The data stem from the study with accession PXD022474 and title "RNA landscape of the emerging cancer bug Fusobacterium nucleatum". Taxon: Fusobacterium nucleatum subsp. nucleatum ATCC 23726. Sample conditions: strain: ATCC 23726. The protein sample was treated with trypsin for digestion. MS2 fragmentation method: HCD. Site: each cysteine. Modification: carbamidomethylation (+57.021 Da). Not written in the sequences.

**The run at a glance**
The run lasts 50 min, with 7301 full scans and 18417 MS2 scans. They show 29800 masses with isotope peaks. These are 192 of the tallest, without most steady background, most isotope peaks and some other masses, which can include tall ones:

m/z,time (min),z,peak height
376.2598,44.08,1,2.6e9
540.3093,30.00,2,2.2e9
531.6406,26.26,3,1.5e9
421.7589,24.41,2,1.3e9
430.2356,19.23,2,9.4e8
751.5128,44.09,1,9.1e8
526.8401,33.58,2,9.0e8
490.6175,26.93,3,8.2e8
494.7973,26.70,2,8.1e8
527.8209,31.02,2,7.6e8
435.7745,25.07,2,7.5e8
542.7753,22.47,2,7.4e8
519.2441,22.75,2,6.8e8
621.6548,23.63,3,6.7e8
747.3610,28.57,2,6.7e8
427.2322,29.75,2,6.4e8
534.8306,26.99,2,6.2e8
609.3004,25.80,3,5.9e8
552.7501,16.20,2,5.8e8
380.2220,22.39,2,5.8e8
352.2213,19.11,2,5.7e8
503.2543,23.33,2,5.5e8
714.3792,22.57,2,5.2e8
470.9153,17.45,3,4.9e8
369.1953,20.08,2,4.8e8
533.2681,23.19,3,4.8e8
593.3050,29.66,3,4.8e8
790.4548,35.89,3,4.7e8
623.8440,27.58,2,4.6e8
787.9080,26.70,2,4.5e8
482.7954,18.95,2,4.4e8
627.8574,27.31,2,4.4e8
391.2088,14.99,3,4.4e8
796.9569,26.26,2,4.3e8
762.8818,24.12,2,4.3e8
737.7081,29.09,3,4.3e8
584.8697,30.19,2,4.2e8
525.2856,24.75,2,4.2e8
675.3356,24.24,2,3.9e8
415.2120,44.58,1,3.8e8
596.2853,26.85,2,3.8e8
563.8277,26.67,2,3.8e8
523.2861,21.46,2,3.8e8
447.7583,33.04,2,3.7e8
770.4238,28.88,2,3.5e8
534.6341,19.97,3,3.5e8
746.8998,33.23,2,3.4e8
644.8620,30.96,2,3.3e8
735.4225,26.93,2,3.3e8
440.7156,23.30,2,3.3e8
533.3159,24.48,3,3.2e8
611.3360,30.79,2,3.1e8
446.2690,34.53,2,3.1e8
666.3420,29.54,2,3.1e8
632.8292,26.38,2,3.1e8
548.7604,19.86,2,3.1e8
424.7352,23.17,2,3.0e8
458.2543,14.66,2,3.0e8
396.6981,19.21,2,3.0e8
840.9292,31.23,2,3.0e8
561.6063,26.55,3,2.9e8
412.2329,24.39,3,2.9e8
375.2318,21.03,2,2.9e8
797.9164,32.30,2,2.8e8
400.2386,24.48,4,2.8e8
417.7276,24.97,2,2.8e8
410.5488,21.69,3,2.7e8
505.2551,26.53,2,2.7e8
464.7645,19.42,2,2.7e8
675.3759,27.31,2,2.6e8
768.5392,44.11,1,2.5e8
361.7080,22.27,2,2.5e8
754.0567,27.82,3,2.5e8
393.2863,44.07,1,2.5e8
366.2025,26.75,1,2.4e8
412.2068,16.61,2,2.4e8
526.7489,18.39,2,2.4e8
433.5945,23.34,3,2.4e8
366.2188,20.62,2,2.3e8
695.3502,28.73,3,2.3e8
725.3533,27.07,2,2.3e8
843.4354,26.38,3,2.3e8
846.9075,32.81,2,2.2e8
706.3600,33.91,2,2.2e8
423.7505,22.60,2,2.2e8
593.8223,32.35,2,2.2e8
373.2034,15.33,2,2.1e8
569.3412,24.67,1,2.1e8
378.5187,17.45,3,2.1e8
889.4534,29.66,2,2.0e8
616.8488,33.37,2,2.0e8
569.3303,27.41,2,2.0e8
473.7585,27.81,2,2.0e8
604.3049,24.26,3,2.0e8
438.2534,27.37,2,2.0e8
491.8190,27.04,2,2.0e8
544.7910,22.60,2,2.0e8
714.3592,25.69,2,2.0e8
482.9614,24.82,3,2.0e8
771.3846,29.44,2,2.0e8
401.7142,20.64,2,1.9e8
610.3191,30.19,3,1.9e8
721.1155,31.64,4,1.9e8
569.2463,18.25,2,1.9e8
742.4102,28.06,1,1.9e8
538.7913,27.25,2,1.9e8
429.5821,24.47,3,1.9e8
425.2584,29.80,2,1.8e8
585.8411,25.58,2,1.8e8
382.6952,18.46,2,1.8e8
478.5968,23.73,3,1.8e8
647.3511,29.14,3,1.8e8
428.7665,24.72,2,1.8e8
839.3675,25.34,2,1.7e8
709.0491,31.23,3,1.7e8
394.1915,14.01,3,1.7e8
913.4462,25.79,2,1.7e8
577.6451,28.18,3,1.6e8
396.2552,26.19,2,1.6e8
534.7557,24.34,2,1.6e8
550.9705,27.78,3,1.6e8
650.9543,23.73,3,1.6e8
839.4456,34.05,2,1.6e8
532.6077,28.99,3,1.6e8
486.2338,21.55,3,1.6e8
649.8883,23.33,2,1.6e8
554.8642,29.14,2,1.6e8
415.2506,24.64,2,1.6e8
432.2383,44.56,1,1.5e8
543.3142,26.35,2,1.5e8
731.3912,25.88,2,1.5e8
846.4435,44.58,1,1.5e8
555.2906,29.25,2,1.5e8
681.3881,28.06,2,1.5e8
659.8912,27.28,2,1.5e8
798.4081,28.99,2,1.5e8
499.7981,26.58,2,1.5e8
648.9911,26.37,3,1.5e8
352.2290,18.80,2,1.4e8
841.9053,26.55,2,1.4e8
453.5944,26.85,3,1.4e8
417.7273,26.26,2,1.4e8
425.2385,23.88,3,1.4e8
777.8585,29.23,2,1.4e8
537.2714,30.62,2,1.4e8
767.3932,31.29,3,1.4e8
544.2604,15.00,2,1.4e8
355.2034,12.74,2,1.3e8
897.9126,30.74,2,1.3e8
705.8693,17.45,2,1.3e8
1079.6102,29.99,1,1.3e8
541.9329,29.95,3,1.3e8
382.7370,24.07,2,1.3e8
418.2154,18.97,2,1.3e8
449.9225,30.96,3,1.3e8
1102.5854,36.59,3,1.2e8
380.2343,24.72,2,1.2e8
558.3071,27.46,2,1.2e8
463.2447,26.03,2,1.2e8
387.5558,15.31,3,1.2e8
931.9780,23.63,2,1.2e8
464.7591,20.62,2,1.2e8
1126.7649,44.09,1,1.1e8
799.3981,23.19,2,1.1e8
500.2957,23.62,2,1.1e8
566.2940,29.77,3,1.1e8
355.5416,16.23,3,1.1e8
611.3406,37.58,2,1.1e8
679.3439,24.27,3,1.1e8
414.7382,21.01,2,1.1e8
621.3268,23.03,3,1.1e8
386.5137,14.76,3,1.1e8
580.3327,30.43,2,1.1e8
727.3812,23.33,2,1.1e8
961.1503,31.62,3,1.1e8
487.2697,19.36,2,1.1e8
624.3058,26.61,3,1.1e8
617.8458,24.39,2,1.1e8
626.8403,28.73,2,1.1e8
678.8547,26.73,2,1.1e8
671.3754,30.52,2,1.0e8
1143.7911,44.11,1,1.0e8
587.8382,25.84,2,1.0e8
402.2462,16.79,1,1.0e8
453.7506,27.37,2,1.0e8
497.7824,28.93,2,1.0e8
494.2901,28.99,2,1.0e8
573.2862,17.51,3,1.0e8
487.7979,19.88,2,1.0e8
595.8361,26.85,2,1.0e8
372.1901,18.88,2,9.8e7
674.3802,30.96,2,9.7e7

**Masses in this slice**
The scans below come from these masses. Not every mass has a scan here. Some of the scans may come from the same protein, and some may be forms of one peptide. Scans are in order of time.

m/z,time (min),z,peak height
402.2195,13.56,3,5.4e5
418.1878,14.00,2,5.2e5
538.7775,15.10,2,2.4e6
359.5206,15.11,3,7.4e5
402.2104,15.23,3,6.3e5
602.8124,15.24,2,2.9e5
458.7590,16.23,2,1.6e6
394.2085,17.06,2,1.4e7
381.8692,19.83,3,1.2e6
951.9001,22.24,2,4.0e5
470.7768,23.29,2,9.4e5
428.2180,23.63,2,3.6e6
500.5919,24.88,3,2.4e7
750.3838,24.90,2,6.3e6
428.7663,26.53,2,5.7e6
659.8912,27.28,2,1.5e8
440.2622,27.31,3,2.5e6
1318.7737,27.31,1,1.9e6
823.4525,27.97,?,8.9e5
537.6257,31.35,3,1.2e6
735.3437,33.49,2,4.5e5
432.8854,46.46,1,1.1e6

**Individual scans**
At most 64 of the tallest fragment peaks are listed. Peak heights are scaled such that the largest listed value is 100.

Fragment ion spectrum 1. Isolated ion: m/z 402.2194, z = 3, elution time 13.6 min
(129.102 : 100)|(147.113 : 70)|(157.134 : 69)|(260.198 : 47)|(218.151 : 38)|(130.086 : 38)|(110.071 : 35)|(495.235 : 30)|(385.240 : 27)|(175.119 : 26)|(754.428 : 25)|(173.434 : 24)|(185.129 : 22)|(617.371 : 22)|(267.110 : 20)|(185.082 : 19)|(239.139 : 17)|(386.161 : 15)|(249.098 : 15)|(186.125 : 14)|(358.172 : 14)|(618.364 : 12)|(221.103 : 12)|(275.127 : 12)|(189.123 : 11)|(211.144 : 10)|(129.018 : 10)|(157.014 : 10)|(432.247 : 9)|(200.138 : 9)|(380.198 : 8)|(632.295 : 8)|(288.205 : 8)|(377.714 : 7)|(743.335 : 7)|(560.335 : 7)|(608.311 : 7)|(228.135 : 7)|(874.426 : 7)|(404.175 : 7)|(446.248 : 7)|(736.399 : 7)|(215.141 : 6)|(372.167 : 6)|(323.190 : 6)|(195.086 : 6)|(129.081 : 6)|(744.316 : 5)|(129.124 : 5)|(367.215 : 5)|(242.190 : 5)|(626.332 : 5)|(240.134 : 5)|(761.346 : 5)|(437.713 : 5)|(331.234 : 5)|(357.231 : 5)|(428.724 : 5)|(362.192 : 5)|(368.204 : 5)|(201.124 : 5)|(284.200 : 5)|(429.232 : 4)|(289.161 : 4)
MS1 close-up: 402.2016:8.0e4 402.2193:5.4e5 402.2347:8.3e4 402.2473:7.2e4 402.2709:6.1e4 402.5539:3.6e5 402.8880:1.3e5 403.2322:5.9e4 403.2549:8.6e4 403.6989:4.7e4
Proposed sequence: ALEHHGKGDLK [99%]
From: Formate--tetrahydrofolate ligase (fhs, Q8RHF4)
Peaks accounted for: [(147.113, "y1 +K"), (260.198, "y2 +L"), (432.247, "y4 +GD"), (560.335, "y5 +K"), (617.371, "y6 +G"), (754.428, "y7 +H"), (377.714, "y7(2+)"), (446.248, "y8(2+) +H"), (185.129, "b2 +AL"), (129.102, "y1-H2O"), (130.086, "y1-NH3"), (736.399, "y7-H2O"), (157.134, "a2"), (358.172, "internal-GKGD"), (110.071, "immonium H")]

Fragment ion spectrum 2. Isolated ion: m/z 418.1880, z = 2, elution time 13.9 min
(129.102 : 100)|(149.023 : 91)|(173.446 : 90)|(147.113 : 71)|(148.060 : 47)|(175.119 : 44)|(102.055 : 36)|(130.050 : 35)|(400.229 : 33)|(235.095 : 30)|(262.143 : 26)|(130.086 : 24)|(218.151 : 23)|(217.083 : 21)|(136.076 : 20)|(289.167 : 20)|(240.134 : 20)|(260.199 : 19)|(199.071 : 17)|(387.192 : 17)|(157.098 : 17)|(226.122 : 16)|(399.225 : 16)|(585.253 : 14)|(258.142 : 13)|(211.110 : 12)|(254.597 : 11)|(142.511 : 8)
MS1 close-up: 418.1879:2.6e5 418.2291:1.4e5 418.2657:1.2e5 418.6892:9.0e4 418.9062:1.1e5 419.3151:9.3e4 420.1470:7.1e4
Proposed sequence: KEEVDSE [90%]
From: ATPase, AAA family (spoVK, D5RFJ7)
Peaks accounted for: [(148.060, "y1 +E"), (235.095, "y2 +S"), (258.142, "b2 +KE"), (387.192, "b3 +E"), (130.050, "y1-H2O"), (217.083, "y2-H2O"), (240.134, "b2-H2O"), (102.055, "immonium E")]

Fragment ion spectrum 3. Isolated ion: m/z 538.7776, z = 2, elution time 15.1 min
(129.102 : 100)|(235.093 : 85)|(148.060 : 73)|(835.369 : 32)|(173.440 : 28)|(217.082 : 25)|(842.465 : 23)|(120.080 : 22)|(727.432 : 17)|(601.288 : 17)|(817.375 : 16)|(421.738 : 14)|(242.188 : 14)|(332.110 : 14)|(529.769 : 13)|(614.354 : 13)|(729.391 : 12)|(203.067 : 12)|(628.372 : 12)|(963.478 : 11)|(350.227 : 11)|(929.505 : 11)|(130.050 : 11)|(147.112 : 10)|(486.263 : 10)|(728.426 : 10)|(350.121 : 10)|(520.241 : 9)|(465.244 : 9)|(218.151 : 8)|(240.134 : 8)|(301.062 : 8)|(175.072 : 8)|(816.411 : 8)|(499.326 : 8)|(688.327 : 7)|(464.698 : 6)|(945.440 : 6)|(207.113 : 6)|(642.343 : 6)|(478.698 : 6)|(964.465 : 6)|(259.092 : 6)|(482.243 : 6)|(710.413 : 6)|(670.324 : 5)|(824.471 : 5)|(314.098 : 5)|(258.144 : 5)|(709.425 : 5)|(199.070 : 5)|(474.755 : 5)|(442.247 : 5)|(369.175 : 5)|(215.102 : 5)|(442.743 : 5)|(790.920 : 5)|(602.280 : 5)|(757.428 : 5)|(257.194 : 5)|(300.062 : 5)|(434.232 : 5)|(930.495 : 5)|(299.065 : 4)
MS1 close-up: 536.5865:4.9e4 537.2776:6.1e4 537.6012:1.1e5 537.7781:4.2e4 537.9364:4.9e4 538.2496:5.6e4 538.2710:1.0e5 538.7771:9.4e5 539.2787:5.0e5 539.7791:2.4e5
Relative to scan 2, this peptide measures about 241.18 Da heavier. Recurring here: scan 2's y1 and y2. Moved by the same mass: scan 2's b2 to 499.326 (b4 here), b3 to 628.372 (b5 here).
Proposed sequence: LKKEEVDSE [99%]
From: ATPase, AAA family (spoVK, D5RFJ7)
Peaks accounted for: [(148.060, "y1 +E"), (235.093, "y2 +S"), (350.121, "y3 +D"), (835.369, "y7"), (963.478, "y8 +K"), (482.243, "y8(2+)"), (242.188, "b2 +LK"), (499.326, "b4 +KE"), (628.372, "b5 +E"), (727.432, "b6 +V"), (842.465, "b7 +D"), (421.738, "b7(2+)"), (929.505, "b8 +S"), (465.244, "b8(2+)"), (130.050, "y1-H2O"), (217.082, "y2-H2O"), (332.110, "y3-H2O"), (945.440, "y8-H2O"), (709.425, "b6-H2O"), (710.413, "b6-NH3"), (529.769, "parent-H2O(2+)"), (175.072, "internal-DS-CO"), (203.067, "internal-DS"), (215.102, "internal-VD"), (240.134, "internal-KE-H2O"), (258.144, "internal-KE"), (259.092, "internal-EE")]

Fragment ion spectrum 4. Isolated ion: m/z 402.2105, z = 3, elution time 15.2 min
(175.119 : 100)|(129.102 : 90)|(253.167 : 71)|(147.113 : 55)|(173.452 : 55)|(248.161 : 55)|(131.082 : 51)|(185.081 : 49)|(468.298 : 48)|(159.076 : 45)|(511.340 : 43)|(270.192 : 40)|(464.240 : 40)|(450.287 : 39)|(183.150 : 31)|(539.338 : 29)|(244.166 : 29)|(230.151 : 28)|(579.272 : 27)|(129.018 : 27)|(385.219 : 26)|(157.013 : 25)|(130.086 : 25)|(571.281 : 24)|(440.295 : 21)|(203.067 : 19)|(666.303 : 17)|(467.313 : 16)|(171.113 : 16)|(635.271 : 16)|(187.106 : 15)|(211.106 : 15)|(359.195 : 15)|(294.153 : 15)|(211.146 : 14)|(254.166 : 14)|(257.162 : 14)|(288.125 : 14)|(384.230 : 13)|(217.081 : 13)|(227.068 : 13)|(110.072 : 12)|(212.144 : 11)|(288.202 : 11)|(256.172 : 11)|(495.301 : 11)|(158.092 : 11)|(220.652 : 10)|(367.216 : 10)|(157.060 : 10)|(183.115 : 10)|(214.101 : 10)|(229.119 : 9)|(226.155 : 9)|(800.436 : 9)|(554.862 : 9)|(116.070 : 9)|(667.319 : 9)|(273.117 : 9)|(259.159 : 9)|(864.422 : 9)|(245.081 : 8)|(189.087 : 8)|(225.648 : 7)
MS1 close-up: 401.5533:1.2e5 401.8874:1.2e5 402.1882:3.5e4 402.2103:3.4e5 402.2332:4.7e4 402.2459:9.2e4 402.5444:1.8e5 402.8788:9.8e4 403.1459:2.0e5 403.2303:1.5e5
Proposed sequence: LRPTASDSETK [99%]
From: Uncharacterized protein (HMPREF0397_1222, D5RDD7)
Peaks accounted for: [(147.113, "y1 +K"), (248.161, "y2 +T"), (464.240, "y4 +SE"), (579.272, "y5 +D"), (666.303, "y6 +S"), (270.192, "b2 +LR"), (468.298, "b4 +PT"), (539.338, "b5 +A"), (129.102, "y1-H2O"), (130.086, "y1-NH3"), (230.151, "y2-H2O"), (116.070, "y2-NH3(2+)"), (359.195, "y3-H2O"), (253.167, "b2-NH3"), (175.119, "b3-H2O(2+)"), (450.287, "b4-H2O"), (225.648, "b4-H2O(2+)"), (511.340, "a5")]

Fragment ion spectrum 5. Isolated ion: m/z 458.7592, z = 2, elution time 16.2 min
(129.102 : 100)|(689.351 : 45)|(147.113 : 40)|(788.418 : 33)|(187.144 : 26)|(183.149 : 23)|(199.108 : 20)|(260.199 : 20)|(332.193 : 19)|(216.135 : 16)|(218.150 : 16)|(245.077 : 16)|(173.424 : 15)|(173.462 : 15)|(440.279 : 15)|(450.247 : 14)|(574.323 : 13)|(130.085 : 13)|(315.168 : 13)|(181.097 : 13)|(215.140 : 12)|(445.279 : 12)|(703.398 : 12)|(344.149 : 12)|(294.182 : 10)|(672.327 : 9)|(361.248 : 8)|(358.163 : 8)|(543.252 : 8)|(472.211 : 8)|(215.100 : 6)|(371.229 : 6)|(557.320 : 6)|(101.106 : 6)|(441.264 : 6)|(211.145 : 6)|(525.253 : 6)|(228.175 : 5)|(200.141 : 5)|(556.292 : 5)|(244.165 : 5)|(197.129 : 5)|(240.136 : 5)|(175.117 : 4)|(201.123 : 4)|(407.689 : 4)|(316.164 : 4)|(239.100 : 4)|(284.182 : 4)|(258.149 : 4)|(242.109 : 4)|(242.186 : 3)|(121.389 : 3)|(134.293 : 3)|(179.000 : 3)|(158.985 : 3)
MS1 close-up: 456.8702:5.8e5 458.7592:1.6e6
Proposed sequence: KVDELNAK [99%]
From: Heat-inducible transcription repressor HrcA (hrcA, Q8RH08)
Peaks accounted for: [(147.113, "y1 +K"), (218.150, "y2 +A"), (332.193, "y3 +N"), (445.279, "y4 +L"), (574.323, "y5 +E"), (689.351, "y6 +D"), (788.418, "y7 +V"), (228.175, "b2 +KV"), (129.102, "y1-H2O"), (130.085, "y1-NH3"), (200.141, "y2-H2O"), (201.123, "y2-NH3"), (315.168, "y3-NH3"), (672.327, "y6-NH3"), (211.145, "b2-NH3"), (101.106, "a1"), (450.247, "parent-NH3(2+)"), (344.149, "internal-VDE"), (358.163, "internal-DEL")]

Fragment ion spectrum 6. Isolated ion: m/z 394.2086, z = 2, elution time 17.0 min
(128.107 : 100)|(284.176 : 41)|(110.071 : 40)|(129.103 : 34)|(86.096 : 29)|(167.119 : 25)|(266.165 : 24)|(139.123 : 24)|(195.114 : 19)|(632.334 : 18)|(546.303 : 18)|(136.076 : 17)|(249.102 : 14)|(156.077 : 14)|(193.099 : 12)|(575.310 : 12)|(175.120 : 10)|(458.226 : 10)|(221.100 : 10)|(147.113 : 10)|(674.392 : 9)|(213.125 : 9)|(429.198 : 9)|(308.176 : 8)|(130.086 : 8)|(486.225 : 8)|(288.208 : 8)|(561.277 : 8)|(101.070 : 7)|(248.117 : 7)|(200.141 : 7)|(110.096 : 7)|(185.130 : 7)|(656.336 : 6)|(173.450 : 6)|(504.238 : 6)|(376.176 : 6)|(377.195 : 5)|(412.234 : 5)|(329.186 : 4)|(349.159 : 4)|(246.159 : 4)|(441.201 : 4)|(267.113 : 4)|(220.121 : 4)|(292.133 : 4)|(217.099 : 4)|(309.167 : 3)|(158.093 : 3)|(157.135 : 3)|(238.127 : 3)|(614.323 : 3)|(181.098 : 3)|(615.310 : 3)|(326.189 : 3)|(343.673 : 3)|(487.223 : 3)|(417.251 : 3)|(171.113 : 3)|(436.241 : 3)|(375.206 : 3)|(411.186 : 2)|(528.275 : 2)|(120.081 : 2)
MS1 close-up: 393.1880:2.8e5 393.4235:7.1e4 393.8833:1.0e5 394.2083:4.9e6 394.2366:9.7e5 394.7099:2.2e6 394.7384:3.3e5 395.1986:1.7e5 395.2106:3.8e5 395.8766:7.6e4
Proposed sequence: no confident match

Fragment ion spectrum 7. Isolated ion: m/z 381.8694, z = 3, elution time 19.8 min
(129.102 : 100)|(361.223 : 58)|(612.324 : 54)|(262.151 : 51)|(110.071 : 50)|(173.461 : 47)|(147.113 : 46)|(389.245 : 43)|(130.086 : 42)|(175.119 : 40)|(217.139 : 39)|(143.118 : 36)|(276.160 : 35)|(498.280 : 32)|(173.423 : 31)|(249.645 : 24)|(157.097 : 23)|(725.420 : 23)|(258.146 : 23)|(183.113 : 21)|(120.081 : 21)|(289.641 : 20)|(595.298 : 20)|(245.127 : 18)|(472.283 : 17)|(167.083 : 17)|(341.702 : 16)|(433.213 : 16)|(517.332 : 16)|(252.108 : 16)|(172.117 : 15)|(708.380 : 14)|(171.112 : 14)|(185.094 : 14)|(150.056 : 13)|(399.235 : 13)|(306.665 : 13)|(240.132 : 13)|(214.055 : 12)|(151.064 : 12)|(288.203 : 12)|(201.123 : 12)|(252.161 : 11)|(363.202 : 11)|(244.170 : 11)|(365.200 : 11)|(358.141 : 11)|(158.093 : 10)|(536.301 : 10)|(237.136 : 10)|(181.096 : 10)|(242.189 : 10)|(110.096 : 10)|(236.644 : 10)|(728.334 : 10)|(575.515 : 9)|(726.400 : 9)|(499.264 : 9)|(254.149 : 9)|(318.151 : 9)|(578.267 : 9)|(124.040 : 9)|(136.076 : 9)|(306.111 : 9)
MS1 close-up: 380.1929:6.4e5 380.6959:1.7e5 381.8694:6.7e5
Proposed sequence: TM(ox)GLINHVSR [99%]
From: Heat-inducible transcription repressor HrcA (hrcA, Q8RH08)
Peaks accounted for: [(175.119, "y1 +R"), (262.151, "y2 +S"), (361.223, "y3 +V"), (498.280, "y4 +H"), (249.645, "y4(2+)"), (612.324, "y5 +N"), (306.665, "y5(2+)"), (363.202, "y6(2+) +I"), (306.111, "b3 +TM(ox)G"), (158.093, "y1-NH3"), (245.127, "y2-NH3"), (595.298, "y5-NH3"), (708.380, "y6-NH3"), (185.094, "b2-CH4SO"), (433.213, "b8-NH3(2+)"), (318.151, "internal-M(ox)GL"), (110.071, "immonium H")]

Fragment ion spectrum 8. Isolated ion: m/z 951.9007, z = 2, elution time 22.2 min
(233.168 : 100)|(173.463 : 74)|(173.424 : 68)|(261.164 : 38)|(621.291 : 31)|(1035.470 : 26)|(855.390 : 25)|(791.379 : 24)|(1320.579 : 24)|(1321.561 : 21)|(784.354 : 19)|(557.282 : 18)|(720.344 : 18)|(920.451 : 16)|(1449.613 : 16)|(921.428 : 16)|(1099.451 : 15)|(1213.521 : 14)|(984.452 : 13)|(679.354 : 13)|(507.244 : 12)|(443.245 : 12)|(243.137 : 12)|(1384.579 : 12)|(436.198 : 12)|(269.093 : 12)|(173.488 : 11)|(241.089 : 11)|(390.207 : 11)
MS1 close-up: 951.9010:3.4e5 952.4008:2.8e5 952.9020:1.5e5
Proposed sequence: FIEEGNNDEAYNAM(ox)NR [99%]
From: Iron permease FTR1 family (HMPREF0397_0431, D5RB46)
Peaks accounted for: [(436.198, "y3 +M(ox)NR"), (507.244, "y4 +A"), (621.291, "y5 +N"), (784.354, "y6 +Y"), (855.390, "y7 +A"), (984.452, "y8 +E"), (1099.451, "y9 +D"), (1213.521, "y10 +N"), (1384.579, "y12 +GN"), (261.164, "b2 +FI"), (390.207, "b3 +E"), (443.245, "y4-CH4SO"), (1035.470, "y9-CH4SO"), (1320.579, "y12-CH4SO"), (1449.613, "b13-H2O"), (233.168, "a2")]

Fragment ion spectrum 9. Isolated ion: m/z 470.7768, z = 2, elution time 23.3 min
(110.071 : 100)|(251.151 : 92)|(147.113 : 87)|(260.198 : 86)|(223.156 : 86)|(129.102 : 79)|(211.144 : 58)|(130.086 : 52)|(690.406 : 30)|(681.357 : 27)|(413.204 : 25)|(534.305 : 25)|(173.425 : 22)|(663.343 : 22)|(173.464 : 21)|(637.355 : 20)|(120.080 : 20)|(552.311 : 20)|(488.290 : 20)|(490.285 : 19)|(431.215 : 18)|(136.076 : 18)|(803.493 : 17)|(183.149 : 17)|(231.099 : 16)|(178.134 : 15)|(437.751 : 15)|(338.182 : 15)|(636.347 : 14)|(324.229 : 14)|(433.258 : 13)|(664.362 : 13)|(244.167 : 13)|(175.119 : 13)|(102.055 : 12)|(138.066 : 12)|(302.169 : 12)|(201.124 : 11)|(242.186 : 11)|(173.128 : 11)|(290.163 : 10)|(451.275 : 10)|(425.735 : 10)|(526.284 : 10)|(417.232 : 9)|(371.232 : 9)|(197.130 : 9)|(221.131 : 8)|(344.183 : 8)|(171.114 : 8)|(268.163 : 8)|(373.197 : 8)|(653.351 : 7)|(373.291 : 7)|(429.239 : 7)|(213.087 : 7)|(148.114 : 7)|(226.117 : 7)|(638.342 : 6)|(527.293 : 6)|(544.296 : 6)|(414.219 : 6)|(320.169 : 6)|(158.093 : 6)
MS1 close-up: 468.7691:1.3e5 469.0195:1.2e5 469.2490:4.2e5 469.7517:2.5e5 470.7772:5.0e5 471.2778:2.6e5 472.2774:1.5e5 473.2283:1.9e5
Proposed sequence: HLSITEIK [99%]
From: Uncharacterized protein (HMPREF0397_1222, D5RDD7)
Peaks accounted for: [(147.113, "y1 +K"), (260.198, "y2 +I"), (490.285, "y4 +TE"), (690.406, "y6 +SI"), (803.493, "y7 +L"), (251.151, "b2 +HL"), (338.182, "b3 +S"), (451.275, "b4 +I"), (552.311, "b5 +T"), (681.357, "b6 +E"), (129.102, "y1-H2O"), (130.086, "y1-NH3"), (242.186, "y2-H2O"), (371.232, "y3-H2O"), (320.169, "b3-H2O"), (433.258, "b4-H2O"), (534.305, "b5-H2O"), (663.343, "b6-H2O"), (223.156, "a2"), (173.128, "internal-LS-CO"), (201.124, "internal-LS"), (213.087, "internal-TE-H2O"), (231.099, "internal-TE"), (302.169, "internal-SIT"), (344.183, "internal-ITE"), (431.215, "internal-SITE"), (102.055, "immonium E"), (110.071, "immonium H"), (148.114, "y1 iso1")]

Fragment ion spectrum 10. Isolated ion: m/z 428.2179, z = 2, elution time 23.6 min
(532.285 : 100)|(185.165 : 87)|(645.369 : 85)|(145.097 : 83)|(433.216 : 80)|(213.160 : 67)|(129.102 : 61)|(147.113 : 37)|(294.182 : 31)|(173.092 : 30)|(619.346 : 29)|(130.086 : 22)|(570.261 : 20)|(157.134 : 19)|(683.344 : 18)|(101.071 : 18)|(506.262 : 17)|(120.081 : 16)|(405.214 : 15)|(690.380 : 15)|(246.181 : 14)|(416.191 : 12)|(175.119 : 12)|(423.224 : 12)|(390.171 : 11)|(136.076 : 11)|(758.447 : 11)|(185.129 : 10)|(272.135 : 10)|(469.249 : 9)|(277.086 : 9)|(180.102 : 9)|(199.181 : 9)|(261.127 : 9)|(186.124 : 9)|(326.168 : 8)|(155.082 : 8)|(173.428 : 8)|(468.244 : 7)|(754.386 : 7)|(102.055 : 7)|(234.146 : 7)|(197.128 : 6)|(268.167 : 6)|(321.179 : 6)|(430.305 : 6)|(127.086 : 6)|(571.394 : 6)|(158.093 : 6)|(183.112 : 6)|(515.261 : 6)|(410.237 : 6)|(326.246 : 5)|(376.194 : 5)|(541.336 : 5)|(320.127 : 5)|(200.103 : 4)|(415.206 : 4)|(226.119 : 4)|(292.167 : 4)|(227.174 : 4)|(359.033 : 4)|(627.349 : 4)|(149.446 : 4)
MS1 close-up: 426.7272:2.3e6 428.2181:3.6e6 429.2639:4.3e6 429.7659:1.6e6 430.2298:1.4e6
Proposed sequence: TALM(ox)EFK [99%]
From: Protein translocase subunit SecD (secD, D5RBP1)
Peaks accounted for: [(147.113, "y1 +K"), (294.182, "y2 +F"), (423.224, "y3 +E"), (570.261, "y4 +M(ox)"), (683.344, "y5 +L"), (754.386, "y6 +A"), (173.092, "b2 +TA"), (433.216, "b4 +LM(ox)"), (129.102, "y1-H2O"), (130.086, "y1-NH3"), (405.214, "y3-H2O"), (506.262, "y4-CH4SO"), (619.346, "y5-CH4SO"), (690.380, "y6-CH4SO"), (155.082, "b2-H2O"), (268.167, "b3-H2O"), (415.206, "b4-H2O"), (145.097, "a2"), (390.171, "internal-LM(ox)E"), (102.055, "immonium E"), (120.081, "immonium F")]

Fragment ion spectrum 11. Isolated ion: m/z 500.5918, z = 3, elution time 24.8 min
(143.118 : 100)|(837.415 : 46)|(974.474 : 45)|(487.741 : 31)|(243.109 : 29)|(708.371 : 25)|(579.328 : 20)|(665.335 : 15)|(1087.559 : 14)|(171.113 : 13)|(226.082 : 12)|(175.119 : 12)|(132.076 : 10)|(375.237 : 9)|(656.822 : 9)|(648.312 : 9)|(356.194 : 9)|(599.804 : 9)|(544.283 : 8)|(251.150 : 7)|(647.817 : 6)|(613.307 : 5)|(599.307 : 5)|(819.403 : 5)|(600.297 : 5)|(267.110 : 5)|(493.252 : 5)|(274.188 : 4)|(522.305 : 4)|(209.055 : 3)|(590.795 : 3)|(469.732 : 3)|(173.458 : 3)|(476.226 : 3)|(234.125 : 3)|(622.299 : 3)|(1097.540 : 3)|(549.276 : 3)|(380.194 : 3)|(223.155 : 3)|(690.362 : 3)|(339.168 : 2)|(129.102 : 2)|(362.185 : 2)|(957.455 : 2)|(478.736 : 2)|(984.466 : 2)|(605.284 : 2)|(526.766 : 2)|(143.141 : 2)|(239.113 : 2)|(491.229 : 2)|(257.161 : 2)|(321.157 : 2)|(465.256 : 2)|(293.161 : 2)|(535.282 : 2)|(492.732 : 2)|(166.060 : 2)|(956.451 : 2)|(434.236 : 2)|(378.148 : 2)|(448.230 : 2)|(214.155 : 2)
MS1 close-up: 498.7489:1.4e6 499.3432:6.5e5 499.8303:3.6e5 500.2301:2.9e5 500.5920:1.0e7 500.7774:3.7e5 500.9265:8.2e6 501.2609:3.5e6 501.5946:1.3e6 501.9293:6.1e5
Proposed sequence: GINQLHEEGFTVR [99%]
From: ATPase, AAA family (spoVK, D5RFJ7)
Peaks accounted for: [(175.119, "y1 +R"), (274.188, "y2 +V"), (375.237, "y3 +T"), (522.305, "y4 +F"), (579.328, "y5 +G"), (708.371, "y6 +E"), (837.415, "y7 +E"), (974.474, "y8 +H"), (487.741, "y8(2+)"), (1087.559, "y9 +L"), (544.283, "y9(2+)"), (665.335, "y11(2+) +NQ"), (171.113, "b2 +GI"), (690.362, "y6-H2O"), (819.403, "y7-H2O"), (957.455, "y8-NH3"), (478.736, "y8-H2O(2+)"), (535.282, "y9-H2O(2+)"), (599.307, "y10-H2O(2+)"), (599.804, "y10-NH3(2+)"), (656.822, "y11-NH3(2+)"), (605.284, "b11-NH3(2+)"), (143.118, "a2"), (257.161, "a3"), (223.155, "internal-LH-CO"), (239.113, "internal-HE-CO"), (243.109, "internal-NQ"), (251.150, "internal-LH"), (267.110, "internal-HE"), (356.194, "internal-INQ"), (362.185, "internal-LHE-H2O"), (380.194, "internal-LHE"), (493.252, "internal-NQLH")]

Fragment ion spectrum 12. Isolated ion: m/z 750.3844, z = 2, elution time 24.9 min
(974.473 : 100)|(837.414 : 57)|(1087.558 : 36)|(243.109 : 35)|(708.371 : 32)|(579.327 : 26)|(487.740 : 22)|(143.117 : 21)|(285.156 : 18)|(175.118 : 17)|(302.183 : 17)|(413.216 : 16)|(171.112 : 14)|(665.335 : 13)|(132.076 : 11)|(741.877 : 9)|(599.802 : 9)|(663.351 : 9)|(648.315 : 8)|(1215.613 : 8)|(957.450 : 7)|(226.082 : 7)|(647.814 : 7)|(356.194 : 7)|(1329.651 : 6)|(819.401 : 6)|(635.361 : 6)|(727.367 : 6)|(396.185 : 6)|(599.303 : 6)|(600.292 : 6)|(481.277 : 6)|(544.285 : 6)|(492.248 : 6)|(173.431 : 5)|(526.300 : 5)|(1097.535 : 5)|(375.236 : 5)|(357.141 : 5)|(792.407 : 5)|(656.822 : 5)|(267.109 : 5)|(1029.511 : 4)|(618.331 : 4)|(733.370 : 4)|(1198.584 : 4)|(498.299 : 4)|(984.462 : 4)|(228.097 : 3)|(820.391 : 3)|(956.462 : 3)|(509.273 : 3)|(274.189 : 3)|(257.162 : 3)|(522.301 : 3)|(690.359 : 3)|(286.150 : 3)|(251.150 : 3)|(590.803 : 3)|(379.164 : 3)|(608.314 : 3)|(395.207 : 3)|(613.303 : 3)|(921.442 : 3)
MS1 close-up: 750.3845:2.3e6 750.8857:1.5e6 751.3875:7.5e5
The same neutral mass as scan 11, at another charge and at about the same time. Shared peaks include that scan's y5, y6, y7, y8, y8(2+), y9, y9(2+) and y11(2+).
Proposed sequence: GINQLHEEGFTVR [99%]
From: ATPase, AAA family (spoVK, D5RFJ7)
Peaks accounted for: [(175.118, "y1 +R"), (274.189, "y2 +V"), (375.236, "y3 +T"), (522.301, "y4 +F"), (579.327, "y5 +G"), (708.371, "y6 +E"), (837.414, "y7 +E"), (974.473, "y8 +H"), (487.740, "y8(2+)"), (1087.558, "y9 +L"), (544.285, "y9(2+)"), (1215.613, "y10 +Q"), (608.314, "y10(2+)"), (1329.651, "y11 +N"), (665.335, "y11(2+)"), (171.112, "b2 +GI"), (285.156, "b3 +N"), (413.216, "b4 +Q"), (526.300, "b5 +L"), (663.351, "b6 +H"), (792.407, "b7 +E"), (921.442, "b8 +E"), (690.359, "y6-H2O"), (819.401, "y7-H2O"), (820.391, "y7-NH3"), (956.462, "y8-H2O"), (957.450, "y8-NH3"), (1198.584, "y10-NH3"), (599.303, "y10-H2O(2+)"), (599.802, "y10-NH3(2+)"), (656.822, "y11-NH3(2+)"), (395.207, "b4-H2O"), (396.185, "b4-NH3"), (509.273, "b5-NH3"), (143.117, "a2"), (257.162, "a3"), (635.361, "a6"), (741.877, "parent-NH3(2+)"), (243.109, "internal-NQ"), (251.150, "internal-LH"), (267.109, "internal-HE"), (356.194, "internal-INQ")]

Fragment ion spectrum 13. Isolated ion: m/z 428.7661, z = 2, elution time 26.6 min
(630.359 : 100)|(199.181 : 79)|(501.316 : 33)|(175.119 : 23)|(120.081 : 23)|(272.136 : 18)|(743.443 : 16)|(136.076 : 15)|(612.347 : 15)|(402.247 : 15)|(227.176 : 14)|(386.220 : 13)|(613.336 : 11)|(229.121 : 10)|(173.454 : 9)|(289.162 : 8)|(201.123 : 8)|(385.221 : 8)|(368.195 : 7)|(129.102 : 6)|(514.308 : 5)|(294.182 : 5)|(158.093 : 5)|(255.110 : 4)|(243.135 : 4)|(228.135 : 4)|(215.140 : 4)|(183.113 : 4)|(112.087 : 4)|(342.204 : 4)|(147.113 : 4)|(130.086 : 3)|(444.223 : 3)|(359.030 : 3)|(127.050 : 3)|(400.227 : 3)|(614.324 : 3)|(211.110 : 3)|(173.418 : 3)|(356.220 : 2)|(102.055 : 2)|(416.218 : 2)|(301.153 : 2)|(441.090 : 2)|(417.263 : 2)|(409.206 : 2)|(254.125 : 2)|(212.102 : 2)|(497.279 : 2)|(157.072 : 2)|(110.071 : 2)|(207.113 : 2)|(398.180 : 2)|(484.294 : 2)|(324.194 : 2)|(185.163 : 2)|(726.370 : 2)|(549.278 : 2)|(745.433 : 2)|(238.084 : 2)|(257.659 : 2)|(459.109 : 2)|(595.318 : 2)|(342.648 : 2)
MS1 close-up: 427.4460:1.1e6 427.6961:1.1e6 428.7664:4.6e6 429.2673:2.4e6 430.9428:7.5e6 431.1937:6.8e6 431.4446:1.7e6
Proposed sequence: LIEVLNR [98%]
From: Protein translocase subunit SecD (secD, D5RBP1)
Peaks accounted for: [(175.119, "y1 +R"), (289.162, "y2 +N"), (402.247, "y3 +L"), (501.316, "y4 +V"), (630.359, "y5 +E"), (743.443, "y6 +I"), (227.176, "b2 +LI"), (356.220, "b3 +E"), (158.093, "y1-NH3"), (272.136, "y2-NH3"), (385.221, "y3-NH3"), (484.294, "y4-NH3"), (612.347, "y5-H2O"), (613.336, "y5-NH3"), (199.181, "a2"), (201.123, "internal-EV-CO"), (211.110, "internal-EV-H2O"), (215.140, "internal-IE-CO"), (228.135, "internal-LN"), (229.121, "internal-EV"), (243.135, "internal-IE"), (324.194, "internal-IEV-H2O"), (342.204, "internal-IEV"), (102.055, "immonium E"), (112.087, "immonium R-NH3")]

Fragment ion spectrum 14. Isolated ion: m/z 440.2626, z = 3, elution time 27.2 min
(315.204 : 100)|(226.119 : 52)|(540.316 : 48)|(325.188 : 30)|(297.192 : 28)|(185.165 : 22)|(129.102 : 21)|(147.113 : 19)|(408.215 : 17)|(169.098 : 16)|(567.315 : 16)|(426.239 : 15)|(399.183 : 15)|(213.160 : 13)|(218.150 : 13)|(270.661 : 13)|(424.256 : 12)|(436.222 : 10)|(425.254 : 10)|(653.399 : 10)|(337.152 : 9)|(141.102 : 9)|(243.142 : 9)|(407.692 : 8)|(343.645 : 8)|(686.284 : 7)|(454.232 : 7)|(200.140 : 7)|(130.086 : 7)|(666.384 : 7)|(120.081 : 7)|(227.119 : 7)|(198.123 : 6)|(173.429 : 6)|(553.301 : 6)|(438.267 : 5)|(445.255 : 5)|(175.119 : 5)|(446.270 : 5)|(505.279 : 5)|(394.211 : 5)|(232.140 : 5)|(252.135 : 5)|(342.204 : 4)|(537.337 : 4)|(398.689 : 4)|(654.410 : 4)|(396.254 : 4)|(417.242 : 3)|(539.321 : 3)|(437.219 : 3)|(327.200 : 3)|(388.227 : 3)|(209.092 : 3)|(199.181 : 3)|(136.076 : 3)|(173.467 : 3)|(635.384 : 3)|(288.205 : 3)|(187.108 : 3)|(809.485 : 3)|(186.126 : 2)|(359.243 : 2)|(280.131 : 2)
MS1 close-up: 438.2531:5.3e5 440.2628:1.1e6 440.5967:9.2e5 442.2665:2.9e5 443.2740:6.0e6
Proposed sequence: VIEPAGVLPQPAK [99%]
From: L-erythro-3,5-diaminohexanoate dehydrogenase (kdd, Q8RHX3)
Peaks accounted for: [(147.113, "y1 +K"), (218.150, "y2 +A"), (315.204, "y3 +P"), (540.316, "y5 +PQ"), (270.661, "y5(2+)"), (653.399, "y6 +L"), (327.200, "y6(2+)"), (809.485, "y8 +GV"), (213.160, "b2 +VI"), (342.204, "b3 +E"), (567.315, "b6 +PAG"), (666.384, "b7 +V"), (129.102, "y1-H2O"), (130.086, "y1-NH3"), (200.140, "y2-H2O"), (297.192, "y3-H2O"), (425.254, "y4-H2O"), (426.239, "y4-NH3"), (185.165, "a2"), (539.321, "a6"), (141.102, "internal-PA-CO"), (169.098, "internal-PA"), (198.123, "internal-PQ-CO"), (226.119, "internal-PQ"), (325.188, "internal-PAGV"), (394.211, "internal-PQPA")]

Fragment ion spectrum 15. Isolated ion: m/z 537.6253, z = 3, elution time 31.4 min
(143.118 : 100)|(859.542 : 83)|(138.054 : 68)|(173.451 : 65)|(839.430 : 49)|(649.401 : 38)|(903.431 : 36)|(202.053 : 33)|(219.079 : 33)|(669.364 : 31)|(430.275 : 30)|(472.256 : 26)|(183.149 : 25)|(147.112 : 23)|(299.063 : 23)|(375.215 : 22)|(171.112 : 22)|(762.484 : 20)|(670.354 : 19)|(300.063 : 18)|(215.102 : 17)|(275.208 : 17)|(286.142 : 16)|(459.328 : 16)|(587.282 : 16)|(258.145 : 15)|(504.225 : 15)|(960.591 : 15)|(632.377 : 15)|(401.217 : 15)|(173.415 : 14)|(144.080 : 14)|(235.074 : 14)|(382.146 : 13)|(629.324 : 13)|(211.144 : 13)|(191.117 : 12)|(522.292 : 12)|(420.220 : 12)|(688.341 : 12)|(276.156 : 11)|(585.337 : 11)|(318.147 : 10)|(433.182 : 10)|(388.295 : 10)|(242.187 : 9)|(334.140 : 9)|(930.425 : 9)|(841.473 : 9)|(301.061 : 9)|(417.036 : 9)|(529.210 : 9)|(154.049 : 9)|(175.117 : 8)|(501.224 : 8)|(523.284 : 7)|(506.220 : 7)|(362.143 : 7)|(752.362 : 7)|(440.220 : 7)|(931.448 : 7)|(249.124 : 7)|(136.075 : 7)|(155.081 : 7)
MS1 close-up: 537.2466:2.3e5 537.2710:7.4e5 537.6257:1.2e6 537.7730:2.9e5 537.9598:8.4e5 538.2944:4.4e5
Proposed sequence: AM(ox)VDAFTPIW(kyn)ALKK [90%]
From: Glutamate dehydrogenase (gluD, D5RE87)
Peaks accounted for: [(147.112, "y1 +K"), (275.208, "y2 +K"), (388.295, "y3 +L"), (459.328, "y4 +A"), (649.401, "y5 +W(kyn)"), (762.484, "y6 +I"), (859.542, "y7 +P"), (430.275, "y7(2+)"), (960.591, "y8 +T"), (219.079, "b2 +AM(ox)"), (318.147, "b3 +V"), (433.182, "b4 +D"), (632.377, "y5-NH3"), (155.081, "b2-CH4SO"), (587.282, "b6-CH4SO"), (286.142, "internal-VDA"), (334.140, "internal-DAF"), (401.217, "internal-PIW(kyn)"), (472.256, "internal-PIW(kyn)A"), (585.337, "internal-PIW(kyn)AL")]

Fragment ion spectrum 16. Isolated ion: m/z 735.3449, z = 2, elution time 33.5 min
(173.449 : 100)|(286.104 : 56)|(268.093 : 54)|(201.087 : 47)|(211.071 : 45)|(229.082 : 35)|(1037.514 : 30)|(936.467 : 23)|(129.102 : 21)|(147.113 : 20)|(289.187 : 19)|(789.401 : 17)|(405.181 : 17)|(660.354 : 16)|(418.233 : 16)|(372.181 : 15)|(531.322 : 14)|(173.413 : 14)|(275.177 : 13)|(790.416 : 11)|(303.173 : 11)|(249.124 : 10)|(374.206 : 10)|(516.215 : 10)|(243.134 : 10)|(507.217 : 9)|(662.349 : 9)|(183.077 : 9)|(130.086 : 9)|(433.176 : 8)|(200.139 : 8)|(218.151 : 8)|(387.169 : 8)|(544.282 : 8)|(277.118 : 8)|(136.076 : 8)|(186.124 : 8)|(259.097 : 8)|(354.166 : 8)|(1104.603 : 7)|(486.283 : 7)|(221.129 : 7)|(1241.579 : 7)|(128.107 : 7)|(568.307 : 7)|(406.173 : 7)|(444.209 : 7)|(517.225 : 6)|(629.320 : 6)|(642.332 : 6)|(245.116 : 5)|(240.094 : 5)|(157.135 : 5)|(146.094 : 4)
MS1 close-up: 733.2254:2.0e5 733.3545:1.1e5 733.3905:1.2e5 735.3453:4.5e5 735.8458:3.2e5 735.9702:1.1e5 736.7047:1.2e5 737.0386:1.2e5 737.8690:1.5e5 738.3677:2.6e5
Proposed sequence: (+26)-DSGFTFEELEAAK [90%]
From: Glutamate dehydrogenase (gluD, D5RE87)
Peaks accounted for: [(147.113, "y1 +K"), (218.151, "y2 +A"), (289.187, "y3 +A"), (418.233, "y4 +E"), (531.322, "y5 +L"), (660.354, "y6 +E"), (789.401, "y7 +E"), (936.467, "y8 +F"), (1037.514, "y9 +T"), (229.082, "b2 +(+26)-DS"), (286.104, "b3 +G"), (433.176, "b4 +F"), (129.102, "y1-H2O"), (130.086, "y1-NH3"), (200.139, "y2-H2O"), (211.071, "b2-H2O"), (268.093, "b3-H2O"), (516.215, "b5-H2O"), (201.087, "a2"), (221.129, "internal-FT-CO"), (243.134, "internal-EL"), (249.124, "internal-FT"), (277.118, "internal-FE")]

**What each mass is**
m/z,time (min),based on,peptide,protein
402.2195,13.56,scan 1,ALEHHGKGDLK,fhs
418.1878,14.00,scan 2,KEEVDSE,spoVK
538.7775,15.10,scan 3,LKKEEVDSE,spoVK
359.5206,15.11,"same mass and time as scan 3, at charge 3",LKKEEVDSE,spoVK
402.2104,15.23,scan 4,LRPTASDSETK,Uncharacterized protein (D5RDD7)
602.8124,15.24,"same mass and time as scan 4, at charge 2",LRPTASDSETK,Uncharacterized protein (D5RDD7)
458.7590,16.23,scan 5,KVDELNAK,hrcA
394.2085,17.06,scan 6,not assigned,-
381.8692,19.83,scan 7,TM(ox)GLINHVSR,hrcA
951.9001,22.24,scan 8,FIEEGNNDEAYNAM(ox)NR,Iron permease FTR1 family (D5RB46)
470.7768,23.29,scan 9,HLSITEIK,Uncharacterized protein (D5RDD7)
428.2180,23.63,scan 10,TALM(ox)EFK,secD
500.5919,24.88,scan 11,GINQLHEEGFTVR,spoVK
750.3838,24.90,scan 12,GINQLHEEGFTVR,spoVK
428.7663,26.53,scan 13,LIEVLNR,secD
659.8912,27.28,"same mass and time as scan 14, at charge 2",VIEPAGVLPQPAK,kdd
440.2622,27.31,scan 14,VIEPAGVLPQPAK,kdd
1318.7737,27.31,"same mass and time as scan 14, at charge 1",VIEPAGVLPQPAK,kdd
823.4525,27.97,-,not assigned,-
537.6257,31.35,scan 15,AM(ox)VDAFTPIW(kyn)ALKK,gluD
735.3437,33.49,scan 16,(+26)-DSGFTFEELEAAK,gluD
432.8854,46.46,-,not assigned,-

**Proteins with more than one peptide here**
- Scans 2, 3, 11 and 12: 3 peptides of ATPase, AAA family (spoVK, D5RFJ7). These scans cover residues 351-363 and 380-388 of its 388 residues.
- Scans 4 and 9: 2 peptides of Uncharacterized protein (HMPREF0397_1222, D5RDD7). These scans cover residues 11-21 and 224-231 of its 343 residues.
- Scans 5 and 7: 2 peptides of Heat-inducible transcription repressor HrcA (hrcA, Q8RH08). These scans cover residues 189-196 and 325-334 of its 351 residues.
- Scans 10 and 13: 2 peptides of Protein translocase subunit SecD (secD, D5RBP1). These scans cover residues 62-68 and 108-114 of its 411 residues.
- Scans 15 and 16: 2 peptides of Glutamate dehydrogenase (gluD, D5RE87). These scans cover residues 256-268 and 379-392 of its 425 residues.